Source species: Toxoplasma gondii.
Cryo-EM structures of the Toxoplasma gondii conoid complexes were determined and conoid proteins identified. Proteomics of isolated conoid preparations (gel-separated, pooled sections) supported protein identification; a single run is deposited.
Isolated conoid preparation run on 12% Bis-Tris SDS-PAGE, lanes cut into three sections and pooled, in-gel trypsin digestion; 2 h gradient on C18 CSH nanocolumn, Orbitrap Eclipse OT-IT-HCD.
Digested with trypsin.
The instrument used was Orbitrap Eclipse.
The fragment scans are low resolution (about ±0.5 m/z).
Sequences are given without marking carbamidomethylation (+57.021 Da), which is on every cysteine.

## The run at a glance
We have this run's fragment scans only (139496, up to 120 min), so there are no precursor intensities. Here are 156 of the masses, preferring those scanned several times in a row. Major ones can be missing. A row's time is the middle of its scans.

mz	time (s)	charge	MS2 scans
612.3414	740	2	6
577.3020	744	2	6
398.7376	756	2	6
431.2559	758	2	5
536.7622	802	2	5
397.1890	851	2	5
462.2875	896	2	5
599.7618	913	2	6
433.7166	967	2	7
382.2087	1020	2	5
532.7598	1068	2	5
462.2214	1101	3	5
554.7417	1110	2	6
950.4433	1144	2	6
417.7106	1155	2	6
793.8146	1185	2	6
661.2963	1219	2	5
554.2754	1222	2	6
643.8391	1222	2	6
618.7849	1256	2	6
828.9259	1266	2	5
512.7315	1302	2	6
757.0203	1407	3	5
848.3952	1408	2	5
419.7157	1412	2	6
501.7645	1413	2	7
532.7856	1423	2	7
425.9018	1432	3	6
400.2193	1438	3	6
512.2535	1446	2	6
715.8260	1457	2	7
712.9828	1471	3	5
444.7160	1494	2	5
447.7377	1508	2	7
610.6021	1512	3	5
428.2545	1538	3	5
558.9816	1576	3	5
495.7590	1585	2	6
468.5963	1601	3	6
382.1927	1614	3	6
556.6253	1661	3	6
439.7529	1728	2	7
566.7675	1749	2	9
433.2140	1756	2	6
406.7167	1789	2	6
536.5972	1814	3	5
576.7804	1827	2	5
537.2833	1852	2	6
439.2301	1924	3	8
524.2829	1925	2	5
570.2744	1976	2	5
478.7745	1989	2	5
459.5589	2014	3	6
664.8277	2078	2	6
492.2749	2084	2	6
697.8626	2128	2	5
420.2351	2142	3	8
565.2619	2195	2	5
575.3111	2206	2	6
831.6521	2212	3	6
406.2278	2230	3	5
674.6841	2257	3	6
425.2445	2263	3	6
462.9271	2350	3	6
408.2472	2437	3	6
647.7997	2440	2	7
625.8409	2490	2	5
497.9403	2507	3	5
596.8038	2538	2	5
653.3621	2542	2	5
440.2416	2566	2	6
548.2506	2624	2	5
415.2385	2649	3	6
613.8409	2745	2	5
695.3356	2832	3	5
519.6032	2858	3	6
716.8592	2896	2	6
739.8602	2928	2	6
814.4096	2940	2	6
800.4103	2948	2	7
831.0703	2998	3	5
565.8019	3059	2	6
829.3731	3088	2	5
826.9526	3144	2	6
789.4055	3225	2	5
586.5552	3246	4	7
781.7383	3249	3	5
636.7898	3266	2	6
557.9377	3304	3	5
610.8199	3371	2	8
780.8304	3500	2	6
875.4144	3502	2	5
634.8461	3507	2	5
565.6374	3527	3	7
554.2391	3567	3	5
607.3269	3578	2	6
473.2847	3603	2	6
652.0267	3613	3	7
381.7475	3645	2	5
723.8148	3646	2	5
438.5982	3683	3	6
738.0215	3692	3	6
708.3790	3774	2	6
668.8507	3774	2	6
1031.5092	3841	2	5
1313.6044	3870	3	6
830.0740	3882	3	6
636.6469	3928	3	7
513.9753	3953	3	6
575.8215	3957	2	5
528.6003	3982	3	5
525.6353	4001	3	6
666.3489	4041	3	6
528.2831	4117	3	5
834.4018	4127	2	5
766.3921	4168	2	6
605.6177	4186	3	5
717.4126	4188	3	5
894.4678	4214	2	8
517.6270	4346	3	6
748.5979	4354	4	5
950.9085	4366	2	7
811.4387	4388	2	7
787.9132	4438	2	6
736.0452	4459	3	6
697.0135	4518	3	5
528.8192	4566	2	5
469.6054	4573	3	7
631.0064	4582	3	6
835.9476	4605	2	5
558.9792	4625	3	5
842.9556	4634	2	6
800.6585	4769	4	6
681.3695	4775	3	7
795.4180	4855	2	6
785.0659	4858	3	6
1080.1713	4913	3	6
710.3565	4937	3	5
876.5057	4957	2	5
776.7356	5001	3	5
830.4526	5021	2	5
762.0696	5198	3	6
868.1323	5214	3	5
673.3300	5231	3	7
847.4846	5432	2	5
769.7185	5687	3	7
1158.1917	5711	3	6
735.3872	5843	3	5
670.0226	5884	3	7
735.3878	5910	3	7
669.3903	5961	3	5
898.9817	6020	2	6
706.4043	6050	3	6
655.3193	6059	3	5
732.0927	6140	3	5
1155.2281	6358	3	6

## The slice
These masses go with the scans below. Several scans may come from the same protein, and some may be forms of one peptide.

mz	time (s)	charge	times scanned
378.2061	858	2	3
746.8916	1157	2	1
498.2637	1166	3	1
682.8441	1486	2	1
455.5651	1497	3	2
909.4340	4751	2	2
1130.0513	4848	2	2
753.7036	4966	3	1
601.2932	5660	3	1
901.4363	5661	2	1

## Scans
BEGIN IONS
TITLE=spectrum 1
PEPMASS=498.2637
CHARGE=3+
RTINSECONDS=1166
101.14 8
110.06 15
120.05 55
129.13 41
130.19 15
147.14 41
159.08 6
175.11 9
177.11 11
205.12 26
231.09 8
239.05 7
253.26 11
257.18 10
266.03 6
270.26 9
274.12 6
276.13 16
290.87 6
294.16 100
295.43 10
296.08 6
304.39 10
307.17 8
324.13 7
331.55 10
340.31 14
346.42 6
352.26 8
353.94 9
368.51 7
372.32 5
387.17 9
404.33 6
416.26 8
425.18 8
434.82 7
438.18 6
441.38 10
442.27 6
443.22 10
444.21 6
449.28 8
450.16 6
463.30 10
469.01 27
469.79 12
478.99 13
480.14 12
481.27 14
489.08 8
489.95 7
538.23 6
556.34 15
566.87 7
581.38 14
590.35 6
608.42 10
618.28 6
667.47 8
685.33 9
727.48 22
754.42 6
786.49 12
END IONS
Leading candidate: KIHQTVTELADHT
Probability correct: 99%
Annotated peaks:
* 101.14 = a1
* 110.06 = Imm-H
* 120.05 = y1
* 129.13 = y2++
* 257.18 = y2
* 372.32 = y3
* 425.18 = y4-H2O
* 443.22 = y4
* 538.23 = y5-H2O
* 556.34 = y5
* 590.35 = b5-H2O
* 608.42 = b5
* 685.33 = y6
* 786.49 = y7

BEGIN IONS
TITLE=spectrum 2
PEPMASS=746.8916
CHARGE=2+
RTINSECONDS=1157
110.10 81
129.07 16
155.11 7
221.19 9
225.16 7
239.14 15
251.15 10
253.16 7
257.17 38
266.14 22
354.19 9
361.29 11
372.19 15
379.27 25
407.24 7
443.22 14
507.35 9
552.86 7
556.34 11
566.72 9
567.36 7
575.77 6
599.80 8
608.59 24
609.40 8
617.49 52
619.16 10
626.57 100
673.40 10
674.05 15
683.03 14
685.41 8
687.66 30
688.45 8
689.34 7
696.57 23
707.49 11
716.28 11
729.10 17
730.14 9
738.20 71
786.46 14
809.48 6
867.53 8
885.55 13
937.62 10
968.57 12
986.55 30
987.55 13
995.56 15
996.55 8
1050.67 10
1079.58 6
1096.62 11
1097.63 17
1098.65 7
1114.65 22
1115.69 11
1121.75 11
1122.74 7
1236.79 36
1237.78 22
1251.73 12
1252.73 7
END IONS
Same neutral mass as scan 1, at another charge and at about the same time. Shared peaks include that scan's y2, y3, y4, y5, y6 and y7.
Leading candidate: KIHQTVTELADHT
Probability correct: 99%
Annotated peaks:
* 110.10 = Imm-H
* 225.16 = b2-NH3
* 239.14 = y2-H2O
* 257.17 = y2
* 354.19 = y3-H2O
* 361.29 = b3-H2O
* 372.19 = y3
* 379.27 = b3
* 443.22 = y4
* 507.35 = b4
* 556.34 = y5
* 617.49 = y11-H2O++
* 626.57 = y11++
* 674.05 = y12-H2O++
* 683.03 = y12++
* 685.41 = y6
* 687.66 = b12++
* 707.49 = b6
* 738.20 = prec-H2O++
* 786.46 = y7
* 867.53 = y8-H2O
* 885.55 = y8
* 937.62 = b8
* 968.57 = y9-H2O
* 986.55 = y9
* 987.55 = y9 M+1
* 1050.67 = b9
* 1096.62 = y10-H2O
* 1097.63 = y10-NH3
* 1098.65 = y10-NH3 M+1
* 1114.65 = y10
* 1115.69 = y10 M+1
* 1121.75 = b10
* 1122.74 = b10 M+1
* 1236.79 = b11
* 1237.78 = b11 M+1
* 1251.73 = y11
* 1252.73 = y11 M+1

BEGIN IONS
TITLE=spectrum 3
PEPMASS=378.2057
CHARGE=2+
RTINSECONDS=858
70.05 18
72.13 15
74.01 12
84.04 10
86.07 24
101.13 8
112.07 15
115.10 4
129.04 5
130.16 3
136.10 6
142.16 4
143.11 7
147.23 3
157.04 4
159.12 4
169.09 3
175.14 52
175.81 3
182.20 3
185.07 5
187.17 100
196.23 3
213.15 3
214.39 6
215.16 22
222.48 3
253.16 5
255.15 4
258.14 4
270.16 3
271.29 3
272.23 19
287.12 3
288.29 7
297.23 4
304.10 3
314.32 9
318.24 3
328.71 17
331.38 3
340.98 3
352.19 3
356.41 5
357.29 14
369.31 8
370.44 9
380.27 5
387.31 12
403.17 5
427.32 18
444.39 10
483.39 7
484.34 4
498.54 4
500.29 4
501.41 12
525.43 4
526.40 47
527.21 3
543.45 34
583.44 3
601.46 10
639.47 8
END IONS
Leading candidate: SVAEPPR
Probability correct: 65%
Annotated peaks:
* 70.05 = Imm-P
* 72.13 = Imm-V
* 159.12 = a2
* 169.09 = b2-H2O
* 175.14 = y1
* 187.17 = b2
* 258.14 = b3
* 272.23 = y2
* 387.31 = b4
* 484.34 = b5

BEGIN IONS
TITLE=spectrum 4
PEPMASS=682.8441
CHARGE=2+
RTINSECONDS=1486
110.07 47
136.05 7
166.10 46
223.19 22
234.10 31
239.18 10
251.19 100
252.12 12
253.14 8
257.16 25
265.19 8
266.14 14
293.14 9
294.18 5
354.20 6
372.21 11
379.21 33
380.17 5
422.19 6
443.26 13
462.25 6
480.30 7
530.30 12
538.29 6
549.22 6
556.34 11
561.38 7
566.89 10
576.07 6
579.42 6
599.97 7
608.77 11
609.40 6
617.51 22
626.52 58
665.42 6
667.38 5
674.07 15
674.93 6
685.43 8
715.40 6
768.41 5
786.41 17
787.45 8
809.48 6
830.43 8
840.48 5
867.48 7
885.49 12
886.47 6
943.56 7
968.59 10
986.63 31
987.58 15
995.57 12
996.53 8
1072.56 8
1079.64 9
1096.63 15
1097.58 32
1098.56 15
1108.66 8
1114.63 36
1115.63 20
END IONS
Compared with scan 2, the neutral mass is about 128.10 Da lighter. Shared peaks include scan 2's y4, y5, y6, y7, y8, y9, y10 and y11++. Shifted by that mass: that scan's b3 to 251.19 (b2 here), b4 to 379.21 (b3 here), b6 to 579.42 (b5 here), b8 to 809.48 (b7 here), b11 to 1108.66 (b10 here).
Leading candidate: IHQTVTELADHT
Probability correct: 99%
Annotated peaks:
* 110.07 = Imm-H
* 223.19 = a2
* 239.18 = y2-H2O
* 251.19 = b2
* 257.16 = y2
* 354.20 = y3-H2O
* 372.21 = y3
* 379.21 = b3
* 380.17 = b3 M+1
* 443.26 = y4
* 462.25 = b4-H2O
* 480.30 = b4
* 538.29 = y5-H2O
* 556.34 = y5
* 561.38 = b5-H2O
* 579.42 = b5
* 617.51 = y11-H2O++
* 626.52 = y11++
* 667.38 = y6-H2O
* 674.07 = prec-H2O++
* 685.43 = y6
* 768.41 = y7-H2O
* 786.41 = y7
* 787.45 = y7 M+1
* 809.48 = b7
* 867.48 = y8-H2O
* 885.49 = y8
* 886.47 = y8 M+1
* 968.59 = y9-H2O
* 986.63 = y9
* 987.58 = y9 M+1
* 1096.63 = y10-H2O
* 1097.58 = y10-NH3
* 1098.56 = y10-NH3 M+1
* 1108.66 = b10
* 1114.63 = y10
* 1115.63 = y10 M+1

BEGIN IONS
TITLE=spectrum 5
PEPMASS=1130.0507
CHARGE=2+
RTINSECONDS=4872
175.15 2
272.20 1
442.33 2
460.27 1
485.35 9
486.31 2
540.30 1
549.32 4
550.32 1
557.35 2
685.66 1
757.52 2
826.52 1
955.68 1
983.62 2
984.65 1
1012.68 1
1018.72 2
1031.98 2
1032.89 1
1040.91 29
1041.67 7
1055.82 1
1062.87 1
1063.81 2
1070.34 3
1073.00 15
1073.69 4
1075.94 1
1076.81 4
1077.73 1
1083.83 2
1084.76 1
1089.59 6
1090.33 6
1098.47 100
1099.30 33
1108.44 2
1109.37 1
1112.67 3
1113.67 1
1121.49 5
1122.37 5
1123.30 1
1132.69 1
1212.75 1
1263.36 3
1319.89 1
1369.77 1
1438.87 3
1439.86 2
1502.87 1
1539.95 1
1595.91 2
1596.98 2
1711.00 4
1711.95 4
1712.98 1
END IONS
Leading candidate: DGLRDVTPEEQELLDM(ox)INR
Probability correct: 90%
Annotated peaks:
* 175.15 = y1
* 442.33 = b4
* 549.32 = y4
* 550.32 = y4 M+1
* 557.35 = b5
* 757.52 = b7
* 1073.00 = y18++
* 1112.67 = b10
* 1113.67 = b10 M+1
* 1595.91 = b14
* 1596.98 = b14 M+1
* 1711.00 = b15
* 1711.95 = b15 M+1

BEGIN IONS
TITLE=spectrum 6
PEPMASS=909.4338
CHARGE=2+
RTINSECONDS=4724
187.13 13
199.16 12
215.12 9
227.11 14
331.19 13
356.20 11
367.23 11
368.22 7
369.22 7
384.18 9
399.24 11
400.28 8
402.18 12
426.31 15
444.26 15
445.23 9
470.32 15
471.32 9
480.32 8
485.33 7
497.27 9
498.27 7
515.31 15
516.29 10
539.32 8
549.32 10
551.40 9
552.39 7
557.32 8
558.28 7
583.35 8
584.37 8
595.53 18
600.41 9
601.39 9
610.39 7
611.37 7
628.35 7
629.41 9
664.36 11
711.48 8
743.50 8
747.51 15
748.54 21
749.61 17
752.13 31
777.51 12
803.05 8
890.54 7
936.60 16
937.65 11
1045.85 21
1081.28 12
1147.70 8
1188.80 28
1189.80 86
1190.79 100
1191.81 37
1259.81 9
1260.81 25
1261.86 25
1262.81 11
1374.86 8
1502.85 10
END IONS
Leading candidate: DVTPEEQELLDM(ox)INR
Probability correct: 90%
Annotated peaks:
* 187.13 = a2
* 215.12 = b2
* 384.18 = y3-H2O
* 402.18 = y3
* 549.32 = y4
* 664.36 = y5
* 752.13 = y12++
* 777.51 = y6
* 890.54 = y7
* 1147.70 = y9
* 1502.85 = y12

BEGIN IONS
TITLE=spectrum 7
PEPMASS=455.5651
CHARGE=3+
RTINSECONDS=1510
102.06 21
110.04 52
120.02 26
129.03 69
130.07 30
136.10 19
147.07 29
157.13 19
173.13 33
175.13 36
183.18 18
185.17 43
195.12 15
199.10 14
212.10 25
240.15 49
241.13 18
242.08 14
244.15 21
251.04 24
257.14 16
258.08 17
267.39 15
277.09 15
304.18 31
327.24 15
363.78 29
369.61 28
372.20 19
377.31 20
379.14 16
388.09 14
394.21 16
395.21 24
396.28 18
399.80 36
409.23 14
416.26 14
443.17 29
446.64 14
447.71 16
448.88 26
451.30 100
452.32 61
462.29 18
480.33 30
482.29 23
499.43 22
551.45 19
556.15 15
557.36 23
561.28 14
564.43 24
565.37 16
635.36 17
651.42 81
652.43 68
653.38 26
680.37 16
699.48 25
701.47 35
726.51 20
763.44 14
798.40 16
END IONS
The same neutral mass as scan 4, at another charge and at about the same time. The peaks in common include scan 4's b2, b3, b4, y2, y3 and y5.
Leading candidate: IHQTVTELADHT
Probability correct: 99%
Annotated peaks:
* 102.06 = y1-H2O
* 110.04 = Imm-H
* 120.02 = y1
* 129.03 = y2++
* 251.04 = b2
* 257.14 = y2
* 372.20 = y3
* 379.14 = b3
* 443.17 = y4 or y8++
* 480.33 = b4
* 556.15 = y5
* 561.28 = b5-H2O
* 680.37 = b6

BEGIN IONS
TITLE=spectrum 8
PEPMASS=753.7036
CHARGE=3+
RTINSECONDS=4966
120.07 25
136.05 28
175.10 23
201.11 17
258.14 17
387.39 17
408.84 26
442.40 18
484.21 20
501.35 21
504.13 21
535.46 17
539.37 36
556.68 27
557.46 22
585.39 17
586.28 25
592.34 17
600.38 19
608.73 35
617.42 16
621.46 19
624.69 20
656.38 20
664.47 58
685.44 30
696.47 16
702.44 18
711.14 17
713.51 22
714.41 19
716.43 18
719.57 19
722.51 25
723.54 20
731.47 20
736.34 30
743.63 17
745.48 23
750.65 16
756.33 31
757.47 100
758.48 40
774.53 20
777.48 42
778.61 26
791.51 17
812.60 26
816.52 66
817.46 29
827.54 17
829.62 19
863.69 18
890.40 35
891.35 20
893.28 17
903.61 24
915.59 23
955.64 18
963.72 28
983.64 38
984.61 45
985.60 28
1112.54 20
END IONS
Same neutral mass as scan 5, in a different charge state, but 2 min later. Recurring here: that scan's b4, b7, b10 and y1.
Leading candidate: DGLRDVTPEEQELLDM(ox)INR
Probability correct: 99%
Annotated peaks:
* 175.10 = y1
* 258.14 = a3
* 442.40 = b4
* 539.37 = b5-H2O
* 656.38 = b6
* 664.47 = y5
* 685.44 = b12++
* 757.47 = b7
* 758.48 = b7 M+1
* 777.48 = y6
* 778.61 = y6 M+1
* 890.40 = y7
* 891.35 = y7 M+1
* 983.64 = b9
* 1112.54 = b10

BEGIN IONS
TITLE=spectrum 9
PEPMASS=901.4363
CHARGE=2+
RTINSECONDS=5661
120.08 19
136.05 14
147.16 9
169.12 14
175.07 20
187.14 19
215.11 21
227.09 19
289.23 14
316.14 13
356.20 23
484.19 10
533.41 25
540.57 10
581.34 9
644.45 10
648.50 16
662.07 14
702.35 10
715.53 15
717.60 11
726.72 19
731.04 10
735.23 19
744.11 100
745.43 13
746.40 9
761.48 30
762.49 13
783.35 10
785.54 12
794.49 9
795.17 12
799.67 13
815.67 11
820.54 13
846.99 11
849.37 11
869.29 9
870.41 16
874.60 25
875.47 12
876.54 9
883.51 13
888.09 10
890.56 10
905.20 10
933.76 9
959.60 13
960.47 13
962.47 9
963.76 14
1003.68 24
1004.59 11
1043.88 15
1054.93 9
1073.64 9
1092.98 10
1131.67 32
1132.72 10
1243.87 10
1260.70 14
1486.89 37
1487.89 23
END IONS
Compared with scan 6, this peptide measures about 16.00 Da lighter. Shared peaks include scan 6's b2. Moved by the same mass: scan 6's y4 to 533.41, y5 to 648.50, y6 to 761.48, y7 to 874.60, y9 to 1131.67.
Leading candidate: DVTPEEQELLDMINR
Probability correct: 99%
Annotated peaks:
* 175.07 = y1
* 187.14 = a2
* 215.11 = b2
* 289.23 = y2
* 316.14 = b3
* 533.41 = y4
* 648.50 = y5
* 744.11 = y12++
* 761.48 = y6
* 762.49 = y6 M+1
* 794.49 = y13++
* 874.60 = y7
* 875.47 = y7 M+1
* 1003.68 = y8
* 1004.59 = y8 M+1
* 1131.67 = y9
* 1132.72 = y9 M+1
* 1260.70 = y10
* 1486.89 = y12
* 1487.89 = y12 M+1

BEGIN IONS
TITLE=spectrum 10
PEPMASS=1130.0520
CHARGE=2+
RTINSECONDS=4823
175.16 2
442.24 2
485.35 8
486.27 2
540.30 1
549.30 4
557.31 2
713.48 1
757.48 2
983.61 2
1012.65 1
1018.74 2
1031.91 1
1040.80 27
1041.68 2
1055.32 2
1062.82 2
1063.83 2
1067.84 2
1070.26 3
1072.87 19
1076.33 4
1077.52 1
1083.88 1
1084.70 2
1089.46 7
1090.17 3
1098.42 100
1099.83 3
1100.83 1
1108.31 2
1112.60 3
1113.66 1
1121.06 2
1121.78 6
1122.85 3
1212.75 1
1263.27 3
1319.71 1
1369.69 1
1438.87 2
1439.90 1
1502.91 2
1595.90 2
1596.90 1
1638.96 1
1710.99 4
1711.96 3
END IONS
Same neutral mass as scan 8, in a different charge state, but 2 min earlier. Recurring here: scan 8's b4, b7, b9, b10 and y1.
Leading candidate: DGLRDVTPEEQELLDM(ox)INR
Probability correct: 99%
Annotated peaks:
* 175.16 = y1
* 442.24 = b4
* 540.30 = b5-NH3
* 549.30 = y4
* 557.31 = b5
* 757.48 = b7
* 983.61 = b9
* 1072.87 = y18++
* 1112.60 = b10
* 1113.66 = b10 M+1
* 1121.06 = prec-H2O++
* 1369.69 = b12
* 1595.90 = b14
* 1596.90 = b14 M+1
* 1710.99 = b15
* 1711.96 = b15 M+1

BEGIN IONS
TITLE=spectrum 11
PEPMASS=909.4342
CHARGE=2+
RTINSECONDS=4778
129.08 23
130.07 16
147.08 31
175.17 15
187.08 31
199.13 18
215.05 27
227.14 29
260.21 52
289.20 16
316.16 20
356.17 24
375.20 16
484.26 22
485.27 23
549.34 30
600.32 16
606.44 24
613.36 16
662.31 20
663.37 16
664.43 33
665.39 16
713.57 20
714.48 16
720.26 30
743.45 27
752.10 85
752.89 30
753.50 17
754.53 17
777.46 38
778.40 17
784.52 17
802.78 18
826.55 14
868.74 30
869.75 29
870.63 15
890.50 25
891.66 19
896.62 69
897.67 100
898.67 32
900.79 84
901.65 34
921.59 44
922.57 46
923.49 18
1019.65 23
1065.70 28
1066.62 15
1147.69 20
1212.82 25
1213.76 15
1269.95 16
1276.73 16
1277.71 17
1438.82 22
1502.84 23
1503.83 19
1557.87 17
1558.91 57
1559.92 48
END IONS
Same precursor as scan 6. The peaks in common include scan 6's b2, y4, y5, y6, y7, y9, y12 and y12++.
Leading candidate: DVTPEEQELLDM(ox)INR
Probability correct: 99%
Annotated peaks:
* 175.17 = y1
* 187.08 = a2
* 215.05 = b2
* 289.20 = y2
* 316.16 = b3
* 549.34 = y4
* 664.43 = y5
* 665.39 = y5 M+1
* 752.10 = y12++
* 777.46 = y6
* 778.40 = y6 M+1
* 890.50 = y7
* 900.79 = prec-H2O++
* 1019.65 = y8
* 1147.69 = y9
* 1276.73 = y10
* 1502.84 = y12
* 1503.83 = y12 M+1

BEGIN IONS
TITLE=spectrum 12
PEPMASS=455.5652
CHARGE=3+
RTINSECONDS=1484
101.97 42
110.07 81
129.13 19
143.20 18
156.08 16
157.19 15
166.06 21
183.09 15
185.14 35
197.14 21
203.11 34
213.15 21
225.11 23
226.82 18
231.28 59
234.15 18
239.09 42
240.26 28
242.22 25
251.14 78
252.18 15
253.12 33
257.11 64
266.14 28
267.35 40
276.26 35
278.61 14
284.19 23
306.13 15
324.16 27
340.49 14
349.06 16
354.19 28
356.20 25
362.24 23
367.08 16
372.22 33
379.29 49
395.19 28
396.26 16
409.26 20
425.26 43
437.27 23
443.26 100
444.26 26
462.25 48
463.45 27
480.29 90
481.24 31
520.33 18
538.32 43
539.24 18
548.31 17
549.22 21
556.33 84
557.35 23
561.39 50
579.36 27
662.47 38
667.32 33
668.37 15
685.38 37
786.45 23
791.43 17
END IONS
Same neutral mass as scan 4, at another charge and at about the same time. Shared peaks include scan 4's b4, b5, y2, y3, y4, y5, y6 and y7.
Leading candidate: IHQTVTELADHT
Probability correct: 99%
Annotated peaks:
* 110.07 = Imm-H
* 129.13 = y2++
* 251.14 = b2
* 257.11 = y2
* 354.19 = y3-H2O
* 362.24 = b3-NH3
* 372.22 = y3
* 379.29 = b3
* 443.26 = y4
* 444.26 = y4 M+1
* 462.25 = b4-H2O or b8++
* 480.29 = b4
* 481.24 = b4 M+1
* 556.33 = y5
* 557.35 = y5 M+1
* 561.39 = b5-H2O
* 579.36 = b5
* 685.38 = y6
* 786.45 = y7
* 791.43 = b7-H2O

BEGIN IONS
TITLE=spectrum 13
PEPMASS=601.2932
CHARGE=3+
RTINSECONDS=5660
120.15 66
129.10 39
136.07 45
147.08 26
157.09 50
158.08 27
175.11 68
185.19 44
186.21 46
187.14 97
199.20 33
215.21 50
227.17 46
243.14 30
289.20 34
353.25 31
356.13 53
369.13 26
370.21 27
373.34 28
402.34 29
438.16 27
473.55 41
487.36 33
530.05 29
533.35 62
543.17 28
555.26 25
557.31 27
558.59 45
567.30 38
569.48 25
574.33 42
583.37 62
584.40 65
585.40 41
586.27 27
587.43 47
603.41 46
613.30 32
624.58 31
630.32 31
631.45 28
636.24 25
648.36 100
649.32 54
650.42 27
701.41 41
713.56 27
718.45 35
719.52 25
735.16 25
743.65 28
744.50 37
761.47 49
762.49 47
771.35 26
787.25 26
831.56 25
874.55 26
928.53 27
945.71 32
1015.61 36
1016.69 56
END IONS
Same neutral mass as scan 9, in a different charge state and at about the same time. The peaks in common include scan 9's b2, y1, y2, y4, y5, y6 and y7.
Leading candidate: DVTPEEQELLDMINR
Probability correct: 99%
Annotated peaks:
* 175.11 = y1
* 187.14 = a2
* 215.21 = b2
* 289.20 = y2
* 402.34 = y3
* 438.16 = y7++
* 533.35 = y4
* 557.31 = y9-H2O++
* 648.36 = y5
* 649.32 = y5 M+1
* 735.16 = y12-H2O++
* 761.47 = y6
* 874.55 = y7
* 928.53 = b8

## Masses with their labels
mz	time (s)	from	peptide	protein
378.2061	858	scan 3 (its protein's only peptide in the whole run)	SVAEPPR (uncertain)	Uncharacterized protein (A0A7J6K460), if the peptide is right (rests on one peptide)
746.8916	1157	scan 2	KIHQTVTELADHT	Uncharacterized protein (A0A7J6JZX6)
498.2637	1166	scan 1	KIHQTVTELADHT	Uncharacterized protein (A0A7J6JZX6)
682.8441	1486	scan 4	IHQTVTELADHT	Uncharacterized protein (A0A7J6JZX6)
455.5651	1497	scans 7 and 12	IHQTVTELADHT	Uncharacterized protein (A0A7J6JZX6)
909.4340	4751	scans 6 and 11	DVTPEEQELLDM(ox)INR	Uncharacterized protein (A0A7J6JZX6)
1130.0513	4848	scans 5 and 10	DGLRDVTPEEQELLDM(ox)INR	Uncharacterized protein (A0A7J6JZX6)
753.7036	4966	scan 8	DGLRDVTPEEQELLDM(ox)INR	Uncharacterized protein (A0A7J6JZX6)
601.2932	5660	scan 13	DVTPEEQELLDMINR	Uncharacterized protein (A0A7J6JZX6)
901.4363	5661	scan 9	DVTPEEQELLDMINR	Uncharacterized protein (A0A7J6JZX6)

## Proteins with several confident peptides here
- Scans 1, 2, 4, 5, 6, 7, 8, 9, 10, 11, 12 and 13: 4 peptides of Uncharacterized protein (TGRH88_046610, A0A7J6JZX6). These scans cover residues 1045-1063 and 1070-1082 of its 1082 residues.